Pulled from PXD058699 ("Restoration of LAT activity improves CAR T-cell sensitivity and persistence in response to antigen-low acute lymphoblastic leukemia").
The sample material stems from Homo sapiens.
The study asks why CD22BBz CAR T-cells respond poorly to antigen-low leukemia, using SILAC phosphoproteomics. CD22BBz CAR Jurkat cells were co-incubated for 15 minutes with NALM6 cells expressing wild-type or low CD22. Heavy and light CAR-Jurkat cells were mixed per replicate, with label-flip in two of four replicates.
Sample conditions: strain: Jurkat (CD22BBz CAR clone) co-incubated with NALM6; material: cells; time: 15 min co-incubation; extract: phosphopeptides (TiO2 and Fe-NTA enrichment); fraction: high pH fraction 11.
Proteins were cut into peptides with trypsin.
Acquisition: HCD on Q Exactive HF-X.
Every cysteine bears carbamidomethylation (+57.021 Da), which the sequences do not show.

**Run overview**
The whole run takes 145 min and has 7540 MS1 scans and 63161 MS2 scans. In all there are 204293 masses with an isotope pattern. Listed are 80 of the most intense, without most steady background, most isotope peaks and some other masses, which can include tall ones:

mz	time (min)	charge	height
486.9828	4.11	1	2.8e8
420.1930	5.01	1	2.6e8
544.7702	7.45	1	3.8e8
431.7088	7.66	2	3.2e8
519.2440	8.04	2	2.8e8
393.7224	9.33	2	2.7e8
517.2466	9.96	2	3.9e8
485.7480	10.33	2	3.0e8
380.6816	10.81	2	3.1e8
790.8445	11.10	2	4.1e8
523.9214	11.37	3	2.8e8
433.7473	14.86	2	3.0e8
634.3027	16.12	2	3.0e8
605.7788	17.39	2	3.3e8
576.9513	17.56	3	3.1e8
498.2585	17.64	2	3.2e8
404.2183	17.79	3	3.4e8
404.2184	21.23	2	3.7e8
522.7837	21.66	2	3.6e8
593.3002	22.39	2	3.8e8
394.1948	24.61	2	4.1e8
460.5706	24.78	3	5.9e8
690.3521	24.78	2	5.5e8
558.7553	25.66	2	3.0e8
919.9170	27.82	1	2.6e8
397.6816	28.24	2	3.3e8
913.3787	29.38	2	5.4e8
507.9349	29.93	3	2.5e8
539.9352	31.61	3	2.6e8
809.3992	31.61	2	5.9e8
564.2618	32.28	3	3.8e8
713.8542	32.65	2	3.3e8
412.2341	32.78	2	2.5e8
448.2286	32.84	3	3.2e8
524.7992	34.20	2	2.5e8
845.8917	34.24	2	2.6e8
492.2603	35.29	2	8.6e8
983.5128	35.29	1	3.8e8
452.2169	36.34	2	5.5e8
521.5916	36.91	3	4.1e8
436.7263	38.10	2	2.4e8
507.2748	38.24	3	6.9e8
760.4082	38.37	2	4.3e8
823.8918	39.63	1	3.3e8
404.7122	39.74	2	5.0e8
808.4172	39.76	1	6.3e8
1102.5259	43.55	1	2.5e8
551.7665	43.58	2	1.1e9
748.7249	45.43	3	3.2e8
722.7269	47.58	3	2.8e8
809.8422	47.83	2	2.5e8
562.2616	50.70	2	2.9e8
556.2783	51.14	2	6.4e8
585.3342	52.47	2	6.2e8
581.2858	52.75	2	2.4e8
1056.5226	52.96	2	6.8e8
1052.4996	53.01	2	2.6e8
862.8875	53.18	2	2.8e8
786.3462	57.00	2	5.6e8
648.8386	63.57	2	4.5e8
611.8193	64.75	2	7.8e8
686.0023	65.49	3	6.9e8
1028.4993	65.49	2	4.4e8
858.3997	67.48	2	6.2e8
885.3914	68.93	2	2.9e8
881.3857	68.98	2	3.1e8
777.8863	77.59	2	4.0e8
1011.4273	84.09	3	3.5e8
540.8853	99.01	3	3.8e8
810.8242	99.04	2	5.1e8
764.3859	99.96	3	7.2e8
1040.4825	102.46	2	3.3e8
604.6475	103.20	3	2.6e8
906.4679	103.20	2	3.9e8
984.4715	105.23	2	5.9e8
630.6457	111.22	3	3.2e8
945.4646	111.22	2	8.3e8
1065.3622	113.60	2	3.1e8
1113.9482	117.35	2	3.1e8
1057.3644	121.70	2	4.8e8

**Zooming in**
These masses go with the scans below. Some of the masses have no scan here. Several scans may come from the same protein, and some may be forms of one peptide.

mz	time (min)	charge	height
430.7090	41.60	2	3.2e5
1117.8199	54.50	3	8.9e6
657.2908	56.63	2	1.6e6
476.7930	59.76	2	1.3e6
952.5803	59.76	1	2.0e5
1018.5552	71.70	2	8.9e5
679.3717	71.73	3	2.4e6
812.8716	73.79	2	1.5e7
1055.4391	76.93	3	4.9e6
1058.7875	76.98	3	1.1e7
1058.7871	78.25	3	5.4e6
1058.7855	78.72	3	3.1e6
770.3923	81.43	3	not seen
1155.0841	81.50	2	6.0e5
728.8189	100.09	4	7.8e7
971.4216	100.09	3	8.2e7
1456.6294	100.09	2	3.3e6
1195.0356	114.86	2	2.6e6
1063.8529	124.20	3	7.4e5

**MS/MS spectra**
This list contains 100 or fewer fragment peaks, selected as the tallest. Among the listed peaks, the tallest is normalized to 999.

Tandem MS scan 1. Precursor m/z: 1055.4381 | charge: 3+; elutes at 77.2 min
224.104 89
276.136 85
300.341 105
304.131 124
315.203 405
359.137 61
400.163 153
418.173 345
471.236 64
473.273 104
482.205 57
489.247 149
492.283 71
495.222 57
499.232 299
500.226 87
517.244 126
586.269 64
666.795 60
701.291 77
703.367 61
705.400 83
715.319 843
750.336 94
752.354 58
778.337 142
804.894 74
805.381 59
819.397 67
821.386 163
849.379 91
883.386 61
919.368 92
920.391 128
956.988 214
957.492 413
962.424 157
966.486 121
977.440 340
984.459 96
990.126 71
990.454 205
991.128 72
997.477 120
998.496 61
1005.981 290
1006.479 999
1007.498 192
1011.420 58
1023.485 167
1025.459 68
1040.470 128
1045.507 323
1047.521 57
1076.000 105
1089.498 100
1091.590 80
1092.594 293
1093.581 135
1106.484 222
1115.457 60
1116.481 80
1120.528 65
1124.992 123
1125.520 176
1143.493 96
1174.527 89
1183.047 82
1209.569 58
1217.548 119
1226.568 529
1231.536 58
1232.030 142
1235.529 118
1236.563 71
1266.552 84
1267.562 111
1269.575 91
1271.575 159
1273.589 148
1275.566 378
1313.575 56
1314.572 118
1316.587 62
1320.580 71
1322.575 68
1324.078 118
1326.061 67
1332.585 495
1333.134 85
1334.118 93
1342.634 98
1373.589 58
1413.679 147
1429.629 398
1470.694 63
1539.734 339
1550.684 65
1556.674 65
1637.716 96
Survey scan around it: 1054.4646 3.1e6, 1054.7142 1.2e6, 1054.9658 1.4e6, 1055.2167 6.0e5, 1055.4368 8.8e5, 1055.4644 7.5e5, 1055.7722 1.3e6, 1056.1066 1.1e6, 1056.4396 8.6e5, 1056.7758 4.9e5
Peak identities: 304.131 is b3-H3PO4, 315.203 is y3, 418.173 is b4-H3PO4, 473.273 is y5, 517.244 is b5-H3PO4, 666.795 is y13^2, 703.367 is y7, 715.319 is y14^2, 778.337 is y16-H3PO4^2, 849.379 is y18-H3PO4^2, 962.424 is y20-H3PO4^2, 977.440 is y10, 1011.420 is y20^2, 1040.470 is y21-H3PO4^2, 1045.507 is b10-H3PO4, 1076.000 is y22-H3PO4^2, 1106.484 is y11, 1116.481 is y22-NH3^2, 1124.992 is y22^2, 1125.520 is y23-H3PO4^2, 1143.493 is b10, 1174.527 is y23^2, 1183.047 is y24-H3PO4^2, 1226.568 is y25-H3PO4^2, 1232.030 is y24^2, 1235.529 is y12, 1266.552 is y25-H2O^2, 1275.566 is y25^2, 1314.572 is y13-H2O, 1316.587 is y26-NH3^2, 1326.061 is b26-H3PO4^2, 1332.585 is y13, 1333.134 is y27-H3PO4^2, 1342.634 is b13-H3PO4, 1373.589 is y27-NH3^2, 1413.679 is b14-H3PO4, 1429.629 is y14, 1470.694 is b15-H3PO4, 1550.684 is b15-H2O, 1637.716 is b16-H3PO4
Putative IDs:
* S(ph)SFNVSDVARPEAAGS(ph)PPEEGGCTEGTPAK | low
* SS(ph)FNVSDVARPEAAGS(ph)PPEEGGCTEGTPAK | low
Same sequence; the site is what is uncertain.
Protein: Rho GTPase-activating protein 45 (ARHGAP45, Q92619)

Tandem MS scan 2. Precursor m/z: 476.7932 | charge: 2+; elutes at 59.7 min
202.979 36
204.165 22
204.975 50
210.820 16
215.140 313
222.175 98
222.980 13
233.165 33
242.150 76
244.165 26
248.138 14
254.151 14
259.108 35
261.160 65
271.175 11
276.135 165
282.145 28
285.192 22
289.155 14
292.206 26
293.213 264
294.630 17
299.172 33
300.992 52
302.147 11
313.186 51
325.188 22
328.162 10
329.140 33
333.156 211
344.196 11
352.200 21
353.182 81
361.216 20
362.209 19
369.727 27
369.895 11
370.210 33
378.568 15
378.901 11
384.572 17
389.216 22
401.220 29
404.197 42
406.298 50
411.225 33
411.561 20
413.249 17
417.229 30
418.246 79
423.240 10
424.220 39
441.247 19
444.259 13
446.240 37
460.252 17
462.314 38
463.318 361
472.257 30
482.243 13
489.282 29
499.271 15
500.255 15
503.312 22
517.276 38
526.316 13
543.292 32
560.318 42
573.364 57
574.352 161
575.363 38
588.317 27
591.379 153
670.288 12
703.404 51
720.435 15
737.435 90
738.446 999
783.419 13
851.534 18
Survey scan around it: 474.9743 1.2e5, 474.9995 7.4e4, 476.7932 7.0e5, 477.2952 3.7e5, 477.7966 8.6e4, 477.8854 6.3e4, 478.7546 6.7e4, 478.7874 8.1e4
Peak identities: 204.165 is y2-H2O, 215.140 is b2, 222.175 is y2, 233.165 is int. IF-CO, 242.150 is int. GIA, 248.138 is int. FQ-CO, 261.160 is int. IF, 276.135 is int. FQ, 293.213 is y3, 299.172 is int. QGI, 313.186 is int. GIAA, 333.156 is int. FQG, 344.196 is b3-H2O, 361.216 is y7-NH3^2, 362.209 is b3, 369.727 is y7^2, 370.210 is int. QGIA, 389.216 is int. IFQ, 406.298 is y4, 446.240 is int. IFQG, 463.318 is y5, 472.257 is b4-H2O, 574.352 is y6-NH3, 591.379 is y6, 738.446 is y7, 851.534 is y8
Putative IDs:
* TIFQGIAAK(+4) | very high
Protein: 6-phosphogluconate dehydrogenase, decarboxylating (PGD, P52209)

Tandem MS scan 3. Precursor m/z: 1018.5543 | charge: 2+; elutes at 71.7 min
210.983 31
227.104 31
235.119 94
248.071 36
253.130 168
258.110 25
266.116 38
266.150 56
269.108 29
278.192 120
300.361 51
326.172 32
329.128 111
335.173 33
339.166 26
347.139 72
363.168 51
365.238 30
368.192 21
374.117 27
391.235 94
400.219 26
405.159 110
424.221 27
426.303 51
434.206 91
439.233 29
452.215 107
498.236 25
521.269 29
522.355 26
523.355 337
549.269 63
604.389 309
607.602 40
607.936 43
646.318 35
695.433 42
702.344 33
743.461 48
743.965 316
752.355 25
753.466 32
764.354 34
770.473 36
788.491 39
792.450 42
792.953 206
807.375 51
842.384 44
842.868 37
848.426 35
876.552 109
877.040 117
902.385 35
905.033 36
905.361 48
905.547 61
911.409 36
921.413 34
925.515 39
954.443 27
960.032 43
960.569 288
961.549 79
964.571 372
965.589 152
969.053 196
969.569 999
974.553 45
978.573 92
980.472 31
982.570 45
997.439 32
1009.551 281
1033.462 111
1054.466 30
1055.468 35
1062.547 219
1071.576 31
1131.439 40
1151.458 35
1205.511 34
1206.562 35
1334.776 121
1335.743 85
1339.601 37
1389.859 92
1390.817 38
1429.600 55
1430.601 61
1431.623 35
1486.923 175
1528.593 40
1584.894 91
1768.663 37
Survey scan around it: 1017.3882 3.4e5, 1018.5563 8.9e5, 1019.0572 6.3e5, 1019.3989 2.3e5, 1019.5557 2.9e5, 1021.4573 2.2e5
Peak identities: 266.116 is b3-H2O, 266.150 is int. PPA, 363.168 is b4-H2O, 391.235 is int. PPPV, 424.221 is a5, 426.303 is int. PPVK(+4), 434.206 is b5-H2O, 452.215 is b5, 523.355 is int. PPPVK(+4), 549.269 is b6, 604.389 is y5, 646.318 is b7, 695.433 is y13-H3PO4^2, 743.965 is y14-H3PO4^2, 792.953 is y14^2, 925.515 is y17^2, 964.571 is y9-H3PO4, 969.569 is p-H3PO4^2, 1009.551 is p-H2O^2, 1062.547 is y9, 1389.859 is y13-H3PO4, 1486.923 is y14-H3PO4, 1584.894 is y14
Putative IDs:
* EGPPAPPPVK(+4)PPPS(ph)PVNIR(+6) | high
Protein: WAS/WASL-interacting protein family member 2 (WIPF2, Q8TF74)

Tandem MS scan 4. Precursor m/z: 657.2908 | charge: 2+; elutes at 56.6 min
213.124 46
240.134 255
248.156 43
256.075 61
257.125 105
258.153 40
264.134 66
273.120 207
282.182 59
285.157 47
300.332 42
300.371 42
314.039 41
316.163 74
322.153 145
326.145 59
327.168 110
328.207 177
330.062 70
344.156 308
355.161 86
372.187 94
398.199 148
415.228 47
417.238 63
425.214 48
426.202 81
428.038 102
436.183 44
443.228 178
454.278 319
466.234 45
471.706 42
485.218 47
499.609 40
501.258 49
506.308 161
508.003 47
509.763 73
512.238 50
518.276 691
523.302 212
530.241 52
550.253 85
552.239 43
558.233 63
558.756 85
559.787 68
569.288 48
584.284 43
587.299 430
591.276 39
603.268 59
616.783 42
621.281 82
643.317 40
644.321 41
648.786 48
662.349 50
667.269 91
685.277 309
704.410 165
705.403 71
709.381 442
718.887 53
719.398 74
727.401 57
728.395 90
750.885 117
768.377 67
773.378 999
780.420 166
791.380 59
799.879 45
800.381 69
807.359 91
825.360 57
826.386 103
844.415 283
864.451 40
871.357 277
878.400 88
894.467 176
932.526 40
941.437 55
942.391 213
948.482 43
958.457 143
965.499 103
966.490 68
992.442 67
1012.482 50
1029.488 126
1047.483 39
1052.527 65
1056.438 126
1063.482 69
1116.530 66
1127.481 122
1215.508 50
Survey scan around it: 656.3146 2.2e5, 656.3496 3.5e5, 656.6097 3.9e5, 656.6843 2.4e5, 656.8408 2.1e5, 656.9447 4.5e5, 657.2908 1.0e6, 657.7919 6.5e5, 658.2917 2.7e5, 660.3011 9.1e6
Peak identities: 240.134 is b3-H2O, 257.125 is int. ANA, 273.120 is int. SAN, 322.153 is y2, 344.156 is int. SANA, 355.161 is b4-NH3, 372.187 is b4, 425.214 is b5-H2O, 426.202 is b5-NH3, 436.183 is y6^2, 443.228 is b5, 454.278 is y4-CH4SO, 471.706 is y7^2, 501.258 is y4-NH3, 518.276 is y4, 558.756 is y10-H3PO4^2, 587.299 is y5-H3PO4, 621.281 is y5-CH4SO, 648.786 is p-NH3^2, 667.269 is y5-H2O, 685.277 is y5, 773.378 is y6-H3PO4, 807.359 is y6-CH4SO, 844.415 is y7-H3PO4, 871.357 is y6, 878.400 is y7-CH4SO, 942.391 is y7, 958.457 is y8-H3PO4, 992.442 is b9, 1029.488 is y9-H3PO4, 1056.438 is y8, 1063.482 is y9-CH4SO, 1116.530 is y10-H3PO4, 1127.481 is y9
Putative IDs:
* VSANAWS(ph)PVM(ox)R | very high
Protein: Rho GTPase-activating protein 45 (ARHGAP45, Q92619)

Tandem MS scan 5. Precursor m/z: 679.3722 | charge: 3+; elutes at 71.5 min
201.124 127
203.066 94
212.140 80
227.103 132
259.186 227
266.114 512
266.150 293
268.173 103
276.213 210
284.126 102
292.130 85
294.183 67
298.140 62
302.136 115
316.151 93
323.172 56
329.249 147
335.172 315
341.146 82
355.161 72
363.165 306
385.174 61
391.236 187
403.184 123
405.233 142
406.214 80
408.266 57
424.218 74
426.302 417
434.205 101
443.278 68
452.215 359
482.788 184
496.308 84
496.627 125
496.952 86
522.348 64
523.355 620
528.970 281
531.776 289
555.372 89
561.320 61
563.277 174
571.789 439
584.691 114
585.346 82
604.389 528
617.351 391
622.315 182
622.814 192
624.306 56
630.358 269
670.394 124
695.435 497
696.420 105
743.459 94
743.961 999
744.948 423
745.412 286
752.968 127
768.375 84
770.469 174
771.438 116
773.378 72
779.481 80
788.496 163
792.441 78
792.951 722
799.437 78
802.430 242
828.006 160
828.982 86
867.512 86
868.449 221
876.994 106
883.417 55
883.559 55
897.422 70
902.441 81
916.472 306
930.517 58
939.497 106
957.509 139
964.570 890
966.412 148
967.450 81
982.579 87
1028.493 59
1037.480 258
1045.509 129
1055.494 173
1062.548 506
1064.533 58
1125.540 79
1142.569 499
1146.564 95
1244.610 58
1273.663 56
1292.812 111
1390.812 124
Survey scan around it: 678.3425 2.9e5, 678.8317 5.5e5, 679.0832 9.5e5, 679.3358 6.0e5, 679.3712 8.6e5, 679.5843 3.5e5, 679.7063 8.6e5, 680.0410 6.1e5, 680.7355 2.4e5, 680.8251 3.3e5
Same neutral mass as scan 3, in a different charge state and at about the same time. Shared peaks include that scan's b5, y5, y9 and y14^2.
Peak identities: 266.114 is b3-H2O, 266.150 is int. PPA, 276.213 is y2-H2O, 284.126 is b3, 294.183 is y5-NH3^2, 323.172 is int. GPPA, 329.249 is int. PVK(+4), 363.165 is b4-H2O, 391.236 is y3-NH3, 408.266 is y3, 424.218 is a5, 426.302 is int. PPVK(+4), 434.205 is b5-H2O, 452.215 is b5, 482.788 is y9-H3PO4^2, 523.355 is int. PPPVK(+4), 531.776 is y9^2, 604.389 is y5, 617.351 is y17^3, 695.435 is y13-H3PO4^2, 743.961 is y14-H3PO4^2, 770.469 is y7-H3PO4, 779.481 is y15-H3PO4^2, 792.951 is y14^2, 828.006 is y16-H3PO4^2, 867.512 is y8-H3PO4, 868.449 is y7, 876.994 is y16^2, 964.570 is y9-H3PO4, 1045.509 is y9-NH3, 1062.548 is y9, 1292.812 is y12-H3PO4
Putative IDs:
* EGPPAPPPVK(+4)PPPS(ph)PVNIR(+6) | very high
Protein: WAS/WASL-interacting protein family member 2 (WIPF2, Q8TF74)

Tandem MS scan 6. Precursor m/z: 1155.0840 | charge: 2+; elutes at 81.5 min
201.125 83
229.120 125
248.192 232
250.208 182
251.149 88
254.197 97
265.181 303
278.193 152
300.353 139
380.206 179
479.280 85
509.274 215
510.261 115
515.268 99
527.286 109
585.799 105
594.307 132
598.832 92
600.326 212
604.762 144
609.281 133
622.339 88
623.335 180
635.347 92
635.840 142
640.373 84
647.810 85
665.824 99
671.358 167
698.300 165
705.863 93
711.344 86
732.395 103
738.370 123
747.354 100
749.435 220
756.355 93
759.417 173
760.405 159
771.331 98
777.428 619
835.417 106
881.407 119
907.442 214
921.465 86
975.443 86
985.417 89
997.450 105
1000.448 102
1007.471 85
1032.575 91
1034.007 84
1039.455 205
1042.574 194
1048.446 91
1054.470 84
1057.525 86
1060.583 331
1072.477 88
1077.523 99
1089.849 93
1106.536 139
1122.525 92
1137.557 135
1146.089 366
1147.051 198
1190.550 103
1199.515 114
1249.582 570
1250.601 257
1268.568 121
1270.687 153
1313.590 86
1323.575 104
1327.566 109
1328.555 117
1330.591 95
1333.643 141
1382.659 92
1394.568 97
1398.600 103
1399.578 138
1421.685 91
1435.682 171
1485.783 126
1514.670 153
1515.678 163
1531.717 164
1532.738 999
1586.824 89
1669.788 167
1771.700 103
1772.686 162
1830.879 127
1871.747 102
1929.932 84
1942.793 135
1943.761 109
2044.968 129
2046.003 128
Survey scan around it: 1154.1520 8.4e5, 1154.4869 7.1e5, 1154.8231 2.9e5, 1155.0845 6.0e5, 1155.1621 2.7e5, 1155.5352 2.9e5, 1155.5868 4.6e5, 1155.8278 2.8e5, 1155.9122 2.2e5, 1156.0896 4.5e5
Peak identities: 201.125 is int. IS, 251.149 is int. LH, 265.181 is y2, 380.206 is y3, 479.280 is y4, 509.274 is b5-H2O, 510.261 is b5-NH3, 527.286 is b5, 594.307 is y5, 623.335 is b6-NH3, 640.373 is b6, 665.824 is y12-H2O^2, 749.435 is a7, 759.417 is b7-H2O, 760.405 is b7-NH3, 777.428 is b7, 835.417 is y15^2, 907.442 is b17-NH3^2, 1034.007 is y19^2, 1039.455 is y9, 1042.574 is b10-H2O, 1060.583 is b10, 1146.089 is p-H2O^2, 1249.582 is y11, 1435.682 is y13, 1532.738 is y14, 1586.824 is b15, 1669.788 is y15, 1830.879 is b17, 1929.932 is b18, 2044.968 is b19
Putative IDs:
* EIGNLLHPSVPISNDEDVDNK(+4) | very high
Protein: Serine--tRNA ligase, cytoplasmic (SARS1, P49591)

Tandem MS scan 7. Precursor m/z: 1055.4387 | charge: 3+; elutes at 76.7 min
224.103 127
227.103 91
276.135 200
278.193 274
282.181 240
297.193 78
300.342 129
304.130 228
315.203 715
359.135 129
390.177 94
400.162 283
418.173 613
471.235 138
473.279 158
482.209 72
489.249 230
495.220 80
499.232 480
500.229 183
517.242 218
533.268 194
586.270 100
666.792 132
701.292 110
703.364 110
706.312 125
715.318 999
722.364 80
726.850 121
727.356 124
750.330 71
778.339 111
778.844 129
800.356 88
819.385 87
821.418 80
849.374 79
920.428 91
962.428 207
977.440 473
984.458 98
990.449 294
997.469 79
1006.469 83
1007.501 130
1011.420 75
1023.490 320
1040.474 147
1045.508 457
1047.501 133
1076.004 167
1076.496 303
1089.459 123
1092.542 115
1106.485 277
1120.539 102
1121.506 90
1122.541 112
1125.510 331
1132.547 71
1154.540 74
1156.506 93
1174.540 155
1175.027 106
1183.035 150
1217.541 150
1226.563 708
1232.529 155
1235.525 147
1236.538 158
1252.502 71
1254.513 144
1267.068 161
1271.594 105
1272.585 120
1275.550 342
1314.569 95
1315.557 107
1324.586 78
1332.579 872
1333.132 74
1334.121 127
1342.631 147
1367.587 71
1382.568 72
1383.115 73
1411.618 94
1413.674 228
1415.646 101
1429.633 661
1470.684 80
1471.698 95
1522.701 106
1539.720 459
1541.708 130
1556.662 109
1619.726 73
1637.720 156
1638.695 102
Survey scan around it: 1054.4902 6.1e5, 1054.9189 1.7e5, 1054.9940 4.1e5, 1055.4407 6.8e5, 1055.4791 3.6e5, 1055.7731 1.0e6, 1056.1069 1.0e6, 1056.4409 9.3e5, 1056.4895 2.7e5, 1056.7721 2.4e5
Peak identities: 227.103 is int. PE, 297.193 is y3-H2O, 304.130 is b3-H3PO4, 315.203 is y3, 418.173 is b4-H3PO4, 473.279 is y5, 517.242 is b5-H3PO4, 666.792 is y13^2, 703.364 is y7, 706.312 is y14-H2O^2, 715.318 is y14^2, 778.339 is y16-H3PO4^2, 778.844 is y16-H3PO4^2 isotope, 849.374 is y18-H3PO4^2, 920.428 is y9, 962.428 is y20-H3PO4^2, 977.440 is y10, 1011.420 is y20^2, 1040.474 is y21-H3PO4^2, 1045.508 is b10-H3PO4, 1076.004 is y22-H3PO4^2, 1076.496 is y22-H3PO4^2 isotope, 1089.459 is y21^2, 1106.485 is y11, 1183.035 is y24-H3PO4^2, 1226.563 is y25-H3PO4^2, 1235.525 is y12, 1236.538 is y12 isotope, 1271.594 is b12-H3PO4, 1275.550 is y25^2, 1314.569 is y13-H2O, 1315.557 is y13-NH3, 1332.579 is y13, 1333.132 is y27-H3PO4^2, 1342.631 is b13-H3PO4, 1411.618 is y14-H2O, 1413.674 is b14-H3PO4, 1429.633 is y14, 1637.720 is b16-H3PO4
Putative IDs:
* S(ph)SFNVSDVARPEAAGS(ph)PPEEGGCTEGTPAK | moderate
* SS(ph)FNVSDVARPEAAGS(ph)PPEEGGCTEGTPAK | very low
Same sequence; the site is what is uncertain.
Protein: Rho GTPase-activating protein 45 (ARHGAP45, Q92619)

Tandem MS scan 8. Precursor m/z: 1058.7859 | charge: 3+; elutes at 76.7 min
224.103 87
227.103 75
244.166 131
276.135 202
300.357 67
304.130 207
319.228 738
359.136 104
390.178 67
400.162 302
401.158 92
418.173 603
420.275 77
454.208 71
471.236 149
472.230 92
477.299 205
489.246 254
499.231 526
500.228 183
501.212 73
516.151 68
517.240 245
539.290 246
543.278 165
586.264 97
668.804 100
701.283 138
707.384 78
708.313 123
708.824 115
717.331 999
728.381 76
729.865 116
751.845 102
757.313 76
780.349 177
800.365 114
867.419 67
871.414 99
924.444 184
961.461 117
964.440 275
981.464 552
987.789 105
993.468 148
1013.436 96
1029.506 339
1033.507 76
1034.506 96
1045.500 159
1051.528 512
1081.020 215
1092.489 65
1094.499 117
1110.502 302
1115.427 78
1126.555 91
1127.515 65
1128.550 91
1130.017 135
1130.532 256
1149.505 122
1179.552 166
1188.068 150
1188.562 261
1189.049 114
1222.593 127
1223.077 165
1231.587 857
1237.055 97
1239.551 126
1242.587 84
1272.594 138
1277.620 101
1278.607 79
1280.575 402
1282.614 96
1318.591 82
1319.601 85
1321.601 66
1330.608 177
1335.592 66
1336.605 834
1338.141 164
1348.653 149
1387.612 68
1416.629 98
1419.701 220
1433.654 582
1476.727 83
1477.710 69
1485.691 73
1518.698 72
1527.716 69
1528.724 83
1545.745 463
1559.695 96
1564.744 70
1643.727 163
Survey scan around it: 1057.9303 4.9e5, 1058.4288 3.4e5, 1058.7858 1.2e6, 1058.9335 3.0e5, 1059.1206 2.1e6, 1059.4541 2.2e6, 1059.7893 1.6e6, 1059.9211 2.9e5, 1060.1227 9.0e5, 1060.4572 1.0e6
Peak identities: 227.103 is int. PE, 304.130 is b3-H3PO4, 319.228 is y3, 418.173 is b4-H3PO4, 420.275 is y4, 454.208 is y9-NH3^2, 477.299 is y5, 516.151 is b4, 517.240 is b5-H3PO4, 668.804 is y13^2, 707.384 is y7, 708.824 is y14-NH3^2, 717.331 is y14^2, 751.845 is y15-H3PO4^2, 780.349 is y16-H3PO4^2, 867.419 is y8, 924.444 is y9, 964.440 is y10-NH3, 981.464 is y10, 1013.436 is y20^2, 1045.500 is y21-H3PO4^2, 1051.528 is b10-H3PO4, 1081.020 is y22-H3PO4^2, 1092.489 is y11-H2O, 1094.499 is y21^2, 1110.502 is y11, 1130.017 is y22^2, 1149.505 is b10, 1179.552 is y23^2, 1188.068 is y24-H3PO4^2, 1188.562 is y24-H3PO4^2 isotope, 1231.587 is y25-H3PO4^2, 1237.055 is y24^2, 1239.551 is y12, 1277.620 is b12-H3PO4, 1280.575 is y25^2, 1318.591 is y13-H2O, 1319.601 is y13-H2O isotope, 1321.601 is y26-NH3^2, 1336.605 is y13, 1338.141 is y27-H3PO4^2, 1348.653 is b13-H3PO4, 1416.629 is y14-NH3, 1419.701 is b14-H3PO4, 1433.654 is y14, 1476.727 is b15-H3PO4, 1559.695 is y16-H3PO4, 1643.727 is b16-H3PO4
Putative IDs:
* S(ph)SFNVSDVAR(+6)PEAAGS(ph)PPEEGGCTEGTPAK(+4) | low
* SS(ph)FNVSDVAR(+6)PEAAGS(ph)PPEEGGCTEGTPAK(+4) | low
Same sequence; the site is what is uncertain.
Protein: Rho GTPase-activating protein 45 (ARHGAP45, Q92619)

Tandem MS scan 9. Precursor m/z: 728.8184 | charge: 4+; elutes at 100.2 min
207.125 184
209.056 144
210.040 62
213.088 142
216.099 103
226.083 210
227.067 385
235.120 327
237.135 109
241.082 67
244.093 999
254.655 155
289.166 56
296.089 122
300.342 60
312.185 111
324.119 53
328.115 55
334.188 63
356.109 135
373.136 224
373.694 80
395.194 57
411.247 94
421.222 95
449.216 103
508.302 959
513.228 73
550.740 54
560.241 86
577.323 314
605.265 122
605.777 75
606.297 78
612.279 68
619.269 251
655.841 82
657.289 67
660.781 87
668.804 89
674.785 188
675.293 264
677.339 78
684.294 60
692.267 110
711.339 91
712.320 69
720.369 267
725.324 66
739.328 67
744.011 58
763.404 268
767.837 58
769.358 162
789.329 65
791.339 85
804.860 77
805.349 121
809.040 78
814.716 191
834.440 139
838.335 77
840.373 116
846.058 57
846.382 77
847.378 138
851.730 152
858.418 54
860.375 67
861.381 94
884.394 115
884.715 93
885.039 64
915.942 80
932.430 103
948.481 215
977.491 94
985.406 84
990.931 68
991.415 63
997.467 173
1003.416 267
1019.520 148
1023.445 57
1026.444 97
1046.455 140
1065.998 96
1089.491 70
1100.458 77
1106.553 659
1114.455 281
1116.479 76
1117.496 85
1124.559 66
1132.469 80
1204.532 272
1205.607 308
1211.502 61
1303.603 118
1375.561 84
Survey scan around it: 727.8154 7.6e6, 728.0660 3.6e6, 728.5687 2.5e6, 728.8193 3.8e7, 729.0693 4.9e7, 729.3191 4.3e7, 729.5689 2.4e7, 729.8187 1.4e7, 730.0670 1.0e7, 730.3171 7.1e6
Peak identities: 207.125 is int. PH-CO, 213.088 is int. PD, 216.099 is a2, 226.083 is b2-H2O, 227.067 is b2-NH3, 235.120 is int. PH, 237.135 is int. VH, 244.093 is b2, 254.655 is y4^2, 289.166 is y5-H3PO4^2, 312.185 is y2, 334.188 is int. PHV, 356.109 is b3-NH3, 373.136 is b3, 411.247 is y3, 421.222 is int. PHVS, 449.216 is int. PDVH, 508.302 is y4, 550.740 is y9-NH3^2, 577.323 is y5-H3PO4, 606.297 is int. PHVSAN, 612.279 is int. PDVHY, 657.289 is y5-H2O, 675.293 is y5, 684.294 is b6, 712.320 is y12-NH3^2, 720.369 is y13-H3PO4^2, 763.404 is y6-H3PO4, 769.358 is y13^2, 834.440 is y7-H3PO4, 847.378 is y21^3, 858.418 is y15-H3PO4^2, 861.381 is y6, 915.942 is y16-H3PO4^2, 932.430 is y7, 948.481 is y8-H3PO4, 990.931 is b17^2, 997.467 is y17-H3PO4^2, 1019.520 is y9-H3PO4, 1026.444 is b18^2, 1046.455 is y8, 1065.998 is y18-H3PO4^2, 1100.458 is y9-NH3, 1106.553 is y10-H3PO4, 1117.496 is y9, 1204.532 is y10, 1205.607 is y11-H3PO4, 1303.603 is y11, 1375.561 is b11
Putative IDs:
* DQEPDVHYDFEPHVSANAWS(ph)PVMR(+6) | very high
Protein: Rho GTPase-activating protein 45 (ARHGAP45, Q92619)

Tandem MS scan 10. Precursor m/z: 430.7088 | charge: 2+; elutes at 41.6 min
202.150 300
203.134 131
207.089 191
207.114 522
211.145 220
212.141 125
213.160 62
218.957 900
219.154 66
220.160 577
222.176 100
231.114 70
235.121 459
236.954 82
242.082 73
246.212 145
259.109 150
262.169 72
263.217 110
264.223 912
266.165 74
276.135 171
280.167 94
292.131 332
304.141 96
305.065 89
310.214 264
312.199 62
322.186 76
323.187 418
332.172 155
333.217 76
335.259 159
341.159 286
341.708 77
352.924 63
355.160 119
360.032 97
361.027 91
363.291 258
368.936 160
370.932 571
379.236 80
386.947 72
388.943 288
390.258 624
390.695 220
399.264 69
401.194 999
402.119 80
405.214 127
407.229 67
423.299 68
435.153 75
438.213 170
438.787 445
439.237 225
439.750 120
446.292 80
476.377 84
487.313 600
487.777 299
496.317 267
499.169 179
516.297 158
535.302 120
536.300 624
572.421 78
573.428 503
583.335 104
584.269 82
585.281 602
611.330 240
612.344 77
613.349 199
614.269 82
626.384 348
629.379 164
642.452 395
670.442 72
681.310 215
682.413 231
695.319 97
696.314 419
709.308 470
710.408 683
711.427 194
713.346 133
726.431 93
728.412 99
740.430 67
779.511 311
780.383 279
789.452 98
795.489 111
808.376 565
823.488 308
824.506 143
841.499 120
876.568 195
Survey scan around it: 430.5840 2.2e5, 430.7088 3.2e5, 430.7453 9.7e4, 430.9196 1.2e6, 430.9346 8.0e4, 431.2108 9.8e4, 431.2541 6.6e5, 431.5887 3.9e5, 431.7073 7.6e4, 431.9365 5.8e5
Peak identities: 259.109 is b2-NH3, 266.165 is y2, 276.135 is b2, 323.187 is y3, 438.213 is y4, 585.281 is y5, 696.314 is y6-NH3, 713.346 is y6
Putative IDs:
* FQFDGDK(+4) | high
Protein: 6-phosphogluconate dehydrogenase, decarboxylating (PGD, P52209)

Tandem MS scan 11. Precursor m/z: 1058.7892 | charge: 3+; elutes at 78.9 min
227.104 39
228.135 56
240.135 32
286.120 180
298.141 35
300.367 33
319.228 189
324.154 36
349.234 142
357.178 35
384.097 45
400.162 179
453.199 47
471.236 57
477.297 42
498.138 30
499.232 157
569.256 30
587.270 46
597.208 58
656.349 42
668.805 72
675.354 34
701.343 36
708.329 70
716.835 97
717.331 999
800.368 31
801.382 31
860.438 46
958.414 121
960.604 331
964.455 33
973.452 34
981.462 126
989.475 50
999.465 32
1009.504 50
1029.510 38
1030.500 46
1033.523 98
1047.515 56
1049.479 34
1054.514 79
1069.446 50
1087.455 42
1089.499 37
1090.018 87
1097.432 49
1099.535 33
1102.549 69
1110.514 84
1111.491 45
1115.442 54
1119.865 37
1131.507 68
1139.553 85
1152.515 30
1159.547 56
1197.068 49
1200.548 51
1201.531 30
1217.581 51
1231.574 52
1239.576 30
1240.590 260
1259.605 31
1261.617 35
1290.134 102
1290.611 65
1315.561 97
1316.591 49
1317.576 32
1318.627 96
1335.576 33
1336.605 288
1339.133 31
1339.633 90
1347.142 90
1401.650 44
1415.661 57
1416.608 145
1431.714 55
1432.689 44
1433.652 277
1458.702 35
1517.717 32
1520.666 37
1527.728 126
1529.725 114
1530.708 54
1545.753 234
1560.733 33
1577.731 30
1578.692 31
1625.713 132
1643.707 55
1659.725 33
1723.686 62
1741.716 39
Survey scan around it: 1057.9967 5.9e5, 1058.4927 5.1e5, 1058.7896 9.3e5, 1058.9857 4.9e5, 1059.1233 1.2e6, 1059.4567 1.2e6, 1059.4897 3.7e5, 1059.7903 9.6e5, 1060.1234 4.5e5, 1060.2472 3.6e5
Peak identities: 227.104 is int. PE, 298.141 is int. PEA, 319.228 is y3, 324.154 is int. PPE, 384.097 is b3-H3PO4, 453.199 is int. PPEE, 477.297 is y5, 498.138 is b4-H3PO4, 597.208 is b5-H3PO4, 668.805 is y13^2, 708.329 is y14-H2O^2, 717.331 is y14^2, 973.452 is y20^2, 981.462 is y10, 1054.514 is y21^2, 1090.018 is y22^2, 1097.432 is b20^2, 1110.514 is y11, 1131.507 is b10-H3PO4, 1139.553 is y23^2, 1197.068 is y24^2, 1231.574 is y25-H2O^2, 1240.590 is y25^2, 1290.134 is y26^2, 1336.605 is y13, 1347.142 is y27^2, 1415.661 is y14-H2O, 1416.608 is y14-NH3, 1433.652 is y14, 1520.666 is y15, 1577.731 is y16, 1643.707 is b16-H3PO4, 1723.686 is b16-H2O, 1741.716 is b16
Putative IDs:
* S(ph)S(ph)FNVSDVAR(+6)PEAAGSPPEEGGCTEGTPAK(+4) | very high
Protein: Rho GTPase-activating protein 45 (ARHGAP45, Q92619)

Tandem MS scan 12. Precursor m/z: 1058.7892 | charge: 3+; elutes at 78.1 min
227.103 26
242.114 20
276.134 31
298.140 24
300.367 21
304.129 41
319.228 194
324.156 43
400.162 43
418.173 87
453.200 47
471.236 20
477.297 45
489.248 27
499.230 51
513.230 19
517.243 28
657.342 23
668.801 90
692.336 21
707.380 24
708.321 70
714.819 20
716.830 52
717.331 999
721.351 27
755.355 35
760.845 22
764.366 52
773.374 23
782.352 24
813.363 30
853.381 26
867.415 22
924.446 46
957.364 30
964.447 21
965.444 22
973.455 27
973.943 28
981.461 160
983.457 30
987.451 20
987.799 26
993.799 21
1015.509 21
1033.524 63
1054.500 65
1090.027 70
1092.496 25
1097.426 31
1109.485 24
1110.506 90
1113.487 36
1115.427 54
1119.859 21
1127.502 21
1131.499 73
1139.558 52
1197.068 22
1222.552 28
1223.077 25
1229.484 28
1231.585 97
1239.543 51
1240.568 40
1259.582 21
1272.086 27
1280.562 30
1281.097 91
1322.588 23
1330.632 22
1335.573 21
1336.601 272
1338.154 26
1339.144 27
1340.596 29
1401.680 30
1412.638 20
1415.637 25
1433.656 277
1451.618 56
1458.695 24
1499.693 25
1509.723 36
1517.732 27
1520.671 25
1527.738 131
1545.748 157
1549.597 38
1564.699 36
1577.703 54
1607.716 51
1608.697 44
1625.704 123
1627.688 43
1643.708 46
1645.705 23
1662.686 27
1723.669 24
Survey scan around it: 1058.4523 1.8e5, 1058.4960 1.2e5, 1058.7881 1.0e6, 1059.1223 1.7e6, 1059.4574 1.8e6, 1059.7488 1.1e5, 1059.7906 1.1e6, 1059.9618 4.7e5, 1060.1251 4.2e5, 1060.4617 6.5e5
The same precursor as scan 11. A modification may sit on another residue here, which would move the fragments between the two sites. The peaks in common include that scan's y14^2, y15, y16, y20^2, y21^2, y22^2, y23^2 and y24^2.
Peak identities: 227.103 is int. PE, 242.114 is int. GSP, 298.140 is int. PEA, 304.129 is b3-H3PO4, 319.228 is y3, 324.156 is int. PPE, 418.173 is b4-H3PO4, 453.200 is int. PPEE, 477.297 is y5, 513.230 is int. PEAAGS, 517.243 is b5-H3PO4, 668.801 is y13^2, 707.380 is y7, 708.321 is y14-H2O^2, 714.819 is b13-H3PO4^2, 717.331 is y14^2, 760.845 is y15^2, 867.415 is y8, 924.446 is y9, 964.447 is y10-NH3, 965.444 is y10-NH3 isotope, 973.455 is y20^2, 981.461 is y10, 1054.500 is y21^2, 1090.027 is y22^2, 1092.496 is y11-H2O, 1110.506 is y11, 1131.499 is b10-H3PO4, 1139.558 is y23^2, 1197.068 is y24^2, 1229.484 is b10, 1231.585 is y25-H3PO4^2, 1239.543 is y12, 1280.562 is y25^2, 1281.097 is y26-H3PO4^2, 1336.601 is y13, 1338.154 is y27-H3PO4^2, 1415.637 is y14-H2O, 1433.656 is y14, 1520.671 is y15, 1577.703 is y16, 1643.708 is b16-H3PO4, 1723.669 is b16-H2O
Putative IDs:
* SS(ph)FNVS(ph)DVAR(+6)PEAAGSPPEEGGCTEGTPAK(+4) | low
* S(ph)SFNVS(ph)DVAR(+6)PEAAGSPPEEGGCTEGTPAK(+4) | low
Same sequence; the site is what is uncertain.
Protein: Rho GTPase-activating protein 45 (ARHGAP45, Q92619)

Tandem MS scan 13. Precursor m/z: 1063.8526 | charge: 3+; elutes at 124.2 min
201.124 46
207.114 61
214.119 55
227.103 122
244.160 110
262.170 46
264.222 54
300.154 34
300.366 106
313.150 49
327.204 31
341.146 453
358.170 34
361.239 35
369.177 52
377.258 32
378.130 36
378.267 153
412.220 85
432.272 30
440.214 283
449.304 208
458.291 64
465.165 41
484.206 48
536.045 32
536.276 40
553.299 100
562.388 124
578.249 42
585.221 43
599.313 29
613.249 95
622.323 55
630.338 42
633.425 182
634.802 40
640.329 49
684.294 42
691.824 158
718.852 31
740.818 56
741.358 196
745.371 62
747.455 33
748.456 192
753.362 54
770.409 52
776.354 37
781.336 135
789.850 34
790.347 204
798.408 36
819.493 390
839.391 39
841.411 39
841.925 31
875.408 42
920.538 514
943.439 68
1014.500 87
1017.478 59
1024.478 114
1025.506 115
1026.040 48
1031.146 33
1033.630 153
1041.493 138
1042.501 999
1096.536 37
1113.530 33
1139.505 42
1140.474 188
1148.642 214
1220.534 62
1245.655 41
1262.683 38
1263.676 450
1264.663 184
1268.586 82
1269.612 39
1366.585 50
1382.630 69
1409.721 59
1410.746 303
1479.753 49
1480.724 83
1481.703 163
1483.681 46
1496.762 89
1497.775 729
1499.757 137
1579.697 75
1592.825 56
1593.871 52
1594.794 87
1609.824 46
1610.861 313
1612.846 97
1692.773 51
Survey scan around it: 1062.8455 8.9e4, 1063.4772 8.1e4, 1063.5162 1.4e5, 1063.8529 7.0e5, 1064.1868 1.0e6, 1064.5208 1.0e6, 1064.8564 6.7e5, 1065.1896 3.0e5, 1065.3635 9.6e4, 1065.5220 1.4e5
Peak identities: 201.124 is int. LS, 214.119 is int. NV, 227.103 is int. EP, 244.160 is b2-H2O, 262.170 is b2, 264.222 is y2, 300.154 is int. DAL, 327.204 is int. NVL, 341.146 is int. PEN, 361.239 is y3-NH3, 369.177 is int. PVGD, 378.130 is int. FDD, 378.267 is y3, 432.272 is y4-NH3, 440.214 is int. VPEN, 449.304 is y4, 458.291 is b4, 465.165 is int. SFDD, 484.206 is int. PVGDD, 553.299 is int. PENVL, 562.388 is y5, 613.249 is int. PVGDDE, 630.338 is b6, 633.425 is y6, 634.802 is b12-H3PO4^2, 640.329 is int. PENVLS, 691.824 is b13-H3PO4^2, 740.818 is b13^2, 741.358 is b14-H3PO4^2, 745.371 is b7, 748.456 is y7, 781.336 is b14-H2O^2, 790.347 is b14^2, 819.493 is y8, 841.411 is b16-H3PO4^2, 920.538 is y9, 943.439 is b9-H3PO4, 1033.630 is y10, 1042.501 is b10-H3PO4, 1140.474 is b10, 1148.642 is y11, 1245.655 is y12-H2O, 1263.676 is y12, 1268.586 is b12-H3PO4, 1366.585 is b12, 1382.630 is b13-H3PO4, 1410.746 is y13, 1479.753 is y14-H2O, 1481.703 is b14-H3PO4, 1497.775 is y14, 1579.697 is b14, 1594.794 is b15-H3PO4, 1610.861 is y15, 1692.773 is b15
Putative IDs:
* K(+4)EPVGDDES(ph)VPENVLSFDDLTADALANLK(+4) | very high
Protein: Serine--tRNA ligase, cytoplasmic (SARS1, P49591)

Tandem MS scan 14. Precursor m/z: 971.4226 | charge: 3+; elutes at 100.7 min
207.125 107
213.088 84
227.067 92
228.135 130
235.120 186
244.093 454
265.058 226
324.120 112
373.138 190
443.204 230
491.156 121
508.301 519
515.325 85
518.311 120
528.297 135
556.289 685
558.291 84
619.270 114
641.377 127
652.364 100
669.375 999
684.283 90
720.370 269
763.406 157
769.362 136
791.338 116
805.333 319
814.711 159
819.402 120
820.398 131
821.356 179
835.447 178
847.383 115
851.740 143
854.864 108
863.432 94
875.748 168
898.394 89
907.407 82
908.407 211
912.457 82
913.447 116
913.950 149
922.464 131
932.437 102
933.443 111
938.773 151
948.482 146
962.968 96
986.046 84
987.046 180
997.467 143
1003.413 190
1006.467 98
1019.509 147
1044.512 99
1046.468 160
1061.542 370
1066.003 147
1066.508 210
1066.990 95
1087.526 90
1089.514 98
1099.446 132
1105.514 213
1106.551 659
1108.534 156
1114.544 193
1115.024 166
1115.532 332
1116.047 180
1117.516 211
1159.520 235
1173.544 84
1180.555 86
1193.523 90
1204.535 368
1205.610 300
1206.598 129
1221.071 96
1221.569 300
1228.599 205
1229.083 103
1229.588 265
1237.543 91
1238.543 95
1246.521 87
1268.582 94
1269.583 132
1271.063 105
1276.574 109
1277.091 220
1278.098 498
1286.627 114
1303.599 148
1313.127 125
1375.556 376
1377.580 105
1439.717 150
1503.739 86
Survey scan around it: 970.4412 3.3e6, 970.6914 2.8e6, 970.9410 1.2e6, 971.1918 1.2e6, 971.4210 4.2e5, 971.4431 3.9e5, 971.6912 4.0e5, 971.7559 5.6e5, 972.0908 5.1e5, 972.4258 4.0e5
Same neutral mass as scan 9, in a different charge state and at about the same time. Shared peaks include that scan's y4, y7, y8, y9, y10, y11, y13^2 and y21^3.
Peak identities: 227.067 is b2-NH3, 244.093 is b2, 373.138 is b3, 443.204 is int. ANAW, 508.301 is y4, 684.283 is b6, 720.370 is y13-H3PO4^2, 763.406 is y6-H3PO4, 769.362 is y13^2, 805.333 is b13^2, 821.356 is b7, 847.383 is y21^3, 854.864 is b14^2, 898.394 is b15^2, 907.407 is y15^2, 932.437 is y7, 933.443 is y7 isotope, 938.773 is p-H3PO4^3, 948.482 is y8-H3PO4, 997.467 is y17-H3PO4^2, 1019.509 is y9-H3PO4, 1046.468 is y8, 1066.003 is y18-H3PO4^2, 1066.508 is y18-H3PO4^2 isotope, 1099.446 is b9, 1106.551 is y10-H3PO4, 1115.532 is y19-H3PO4^2, 1117.516 is y9, 1204.535 is y10, 1205.610 is y11-H3PO4, 1221.569 is y21-H3PO4^2, 1246.521 is b10, 1303.599 is y11, 1375.556 is b11, 1439.717 is y13-H3PO4
Putative IDs:
* DQEPDVHYDFEPHVSANAWS(ph)PVMR(+6) | very high
Protein: Rho GTPase-activating protein 45 (ARHGAP45, Q92619)

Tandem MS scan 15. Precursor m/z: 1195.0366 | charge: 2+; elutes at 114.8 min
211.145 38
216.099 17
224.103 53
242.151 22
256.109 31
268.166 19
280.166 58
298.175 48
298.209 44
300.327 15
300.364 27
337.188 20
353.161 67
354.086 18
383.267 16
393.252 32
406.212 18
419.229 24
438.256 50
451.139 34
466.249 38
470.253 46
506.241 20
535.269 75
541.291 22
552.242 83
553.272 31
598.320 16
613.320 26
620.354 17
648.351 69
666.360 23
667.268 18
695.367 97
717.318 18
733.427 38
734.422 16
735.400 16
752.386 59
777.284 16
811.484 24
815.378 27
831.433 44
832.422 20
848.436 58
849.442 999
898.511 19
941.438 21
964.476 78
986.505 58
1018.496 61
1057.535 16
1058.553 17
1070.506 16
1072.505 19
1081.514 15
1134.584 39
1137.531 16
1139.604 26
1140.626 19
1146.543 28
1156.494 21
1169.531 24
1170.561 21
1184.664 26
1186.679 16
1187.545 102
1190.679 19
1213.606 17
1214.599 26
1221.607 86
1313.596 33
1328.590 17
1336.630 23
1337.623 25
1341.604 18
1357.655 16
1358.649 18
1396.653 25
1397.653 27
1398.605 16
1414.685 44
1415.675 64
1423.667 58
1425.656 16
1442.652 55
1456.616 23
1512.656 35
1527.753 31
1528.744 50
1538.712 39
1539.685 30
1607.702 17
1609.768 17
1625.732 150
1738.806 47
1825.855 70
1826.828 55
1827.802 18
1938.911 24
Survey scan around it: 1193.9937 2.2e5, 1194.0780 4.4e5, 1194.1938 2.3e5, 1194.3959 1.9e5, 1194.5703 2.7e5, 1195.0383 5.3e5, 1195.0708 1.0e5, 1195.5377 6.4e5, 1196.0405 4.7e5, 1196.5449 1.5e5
Peak identities: 211.145 is int. PL, 256.109 is b2-H3PO4, 280.166 is int. PLS-H2O, 298.175 is int. PLS, 298.209 is y2, 353.161 is b3-H3PO4, 354.086 is b2, 451.139 is b3, 466.249 is b4-H3PO4, 470.253 is y4, 541.291 is y5, 553.272 is b5-H3PO4, 598.320 is y6, 613.320 is int. PLSISD, 666.360 is b6-H3PO4, 695.367 is y7, 752.386 is y8, 831.433 is y9-H2O, 832.422 is y9-NH3, 849.442 is y9, 964.476 is y10, 1018.496 is y21^2, 1134.584 is y12, 1221.607 is y13, 1336.630 is y14, 1337.623 is y14 isotope, 1423.667 is y15, 1442.652 is b14-H3PO4, 1538.712 is y16, 1539.685 is b15-H3PO4, 1607.702 is y17-H2O, 1625.732 is y17, 1738.806 is y18, 1825.855 is y19, 1938.911 is y20
Putative IDs:
* S(ph)WPLSISDSDSGLDPGPGAGDFK(+4) | very high
Protein: Rho GTPase-activating protein 45 (ARHGAP45, Q92619)

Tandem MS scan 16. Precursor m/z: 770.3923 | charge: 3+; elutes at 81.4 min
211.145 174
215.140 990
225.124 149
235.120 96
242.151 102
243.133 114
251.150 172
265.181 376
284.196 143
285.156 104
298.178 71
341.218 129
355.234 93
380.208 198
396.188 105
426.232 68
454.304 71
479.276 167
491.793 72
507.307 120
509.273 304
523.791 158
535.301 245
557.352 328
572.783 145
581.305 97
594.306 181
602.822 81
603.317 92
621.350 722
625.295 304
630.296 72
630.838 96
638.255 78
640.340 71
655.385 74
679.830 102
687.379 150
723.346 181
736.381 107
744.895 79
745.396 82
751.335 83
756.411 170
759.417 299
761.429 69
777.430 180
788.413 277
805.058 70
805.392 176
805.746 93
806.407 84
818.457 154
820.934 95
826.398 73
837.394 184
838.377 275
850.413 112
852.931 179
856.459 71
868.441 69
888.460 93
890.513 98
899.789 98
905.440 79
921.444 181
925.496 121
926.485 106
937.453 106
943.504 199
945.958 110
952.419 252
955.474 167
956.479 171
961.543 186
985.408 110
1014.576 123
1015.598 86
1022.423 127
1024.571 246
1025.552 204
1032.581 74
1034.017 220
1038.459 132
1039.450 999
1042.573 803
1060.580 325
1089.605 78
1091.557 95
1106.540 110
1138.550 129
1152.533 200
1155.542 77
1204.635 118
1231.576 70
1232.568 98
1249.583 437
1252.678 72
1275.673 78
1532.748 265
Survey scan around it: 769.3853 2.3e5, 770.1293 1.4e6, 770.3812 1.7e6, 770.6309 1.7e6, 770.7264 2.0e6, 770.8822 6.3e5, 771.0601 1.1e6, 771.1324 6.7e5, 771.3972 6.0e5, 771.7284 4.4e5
Same neutral mass as scan 6, in a different charge state and at about the same time. Recurring here: scan 6's y2, y3, y4, y5, y9, y11, y14 and y19^2.
Peak identities: 211.145 is int. PI, 215.140 is a2, 225.124 is b2-H2O, 235.120 is int. HP, 243.133 is b2, 251.150 is int. LH, 265.181 is y2, 285.156 is int. IGN, 298.178 is int. PIS, 341.218 is int. NLL, 380.208 is y3, 396.188 is b4-H2O, 479.276 is y4, 509.273 is b5-H2O, 594.306 is y5, 625.295 is y11^2, 723.346 is y6, 759.417 is b7-H2O, 777.430 is b7, 826.398 is y15-H2O^2, 838.377 is y7, 856.459 is b8-H2O, 943.504 is b9-H2O, 952.419 is y8, 956.479 is b18-H2O^2, 1022.423 is y9-NH3, 1032.581 is a10, 1034.017 is y19^2, 1039.450 is y9, 1042.573 is b10-H2O, 1060.580 is b10, 1152.533 is y10, 1231.576 is y11-H2O, 1232.568 is y11-NH3, 1249.583 is y11, 1532.748 is y14
Putative IDs:
* EIGNLLHPSVPISNDEDVDNK(+4) | very high
Protein: Serine--tRNA ligase, cytoplasmic (SARS1, P49591)

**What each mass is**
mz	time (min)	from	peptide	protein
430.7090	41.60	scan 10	FQFDGDK(+4)	PGD
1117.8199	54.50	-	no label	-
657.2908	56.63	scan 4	VSANAWS(ph)PVM(ox)R	ARHGAP45
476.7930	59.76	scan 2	TIFQGIAAK(+4)	PGD
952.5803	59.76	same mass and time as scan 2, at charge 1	TIFQGIAAK(+4)	PGD
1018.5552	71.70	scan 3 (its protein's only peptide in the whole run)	EGPPAPPPVK(+4)PPPS(ph)PVNIR(+6)	WIPF2 (rests on one peptide)
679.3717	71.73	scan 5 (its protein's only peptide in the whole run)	EGPPAPPPVK(+4)PPPS(ph)PVNIR(+6)	WIPF2 (rests on one peptide)
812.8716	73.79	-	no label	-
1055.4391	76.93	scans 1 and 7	S(ph)SFNVSDVARPEAAGS(ph)PPEEGGCTEGTPAK (site uncertain)	ARHGAP45
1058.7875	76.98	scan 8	S(ph)SFNVSDVAR(+6)PEAAGS(ph)PPEEGGCTEGTPAK(+4) (site uncertain)	ARHGAP45
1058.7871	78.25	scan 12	SS(ph)FNVS(ph)DVAR(+6)PEAAGSPPEEGGCTEGTPAK(+4) (site uncertain)	ARHGAP45
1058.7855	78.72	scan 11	S(ph)S(ph)FNVSDVAR(+6)PEAAGSPPEEGGCTEGTPAK(+4)	ARHGAP45
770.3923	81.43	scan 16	EIGNLLHPSVPISNDEDVDNK(+4)	SARS1
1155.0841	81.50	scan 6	EIGNLLHPSVPISNDEDVDNK(+4)	SARS1
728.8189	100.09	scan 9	DQEPDVHYDFEPHVSANAWS(ph)PVMR(+6)	ARHGAP45
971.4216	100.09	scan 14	DQEPDVHYDFEPHVSANAWS(ph)PVMR(+6)	ARHGAP45
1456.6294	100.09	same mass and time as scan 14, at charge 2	DQEPDVHYDFEPHVSANAWS(ph)PVMR(+6)	ARHGAP45
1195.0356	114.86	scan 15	S(ph)WPLSISDSDSGLDPGPGAGDFK(+4)	ARHGAP45
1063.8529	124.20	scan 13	K(+4)EPVGDDES(ph)VPENVLSFDDLTADALANLK(+4)	SARS1

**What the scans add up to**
- Scans 1, 4, 7, 8, 9, 11, 12, 14 and 15: 4 peptides of Rho GTPase-activating protein 45 (ARHGAP45, Q92619). These scans cover residues 550-573, 577-606 and 619-641 of its 1136 residues.
- Scans 2 and 10: 2 peptides of 6-phosphogluconate dehydrogenase, decarboxylating (PGD, P52209). These scans cover residues 155-163 and 310-316 of its 483 residues.
- Scans 6, 13 and 16: 2 peptides of Serine--tRNA ligase, cytoplasmic (SARS1, P49591). These scans cover residues 71-99 and 134-154 of its 514 residues.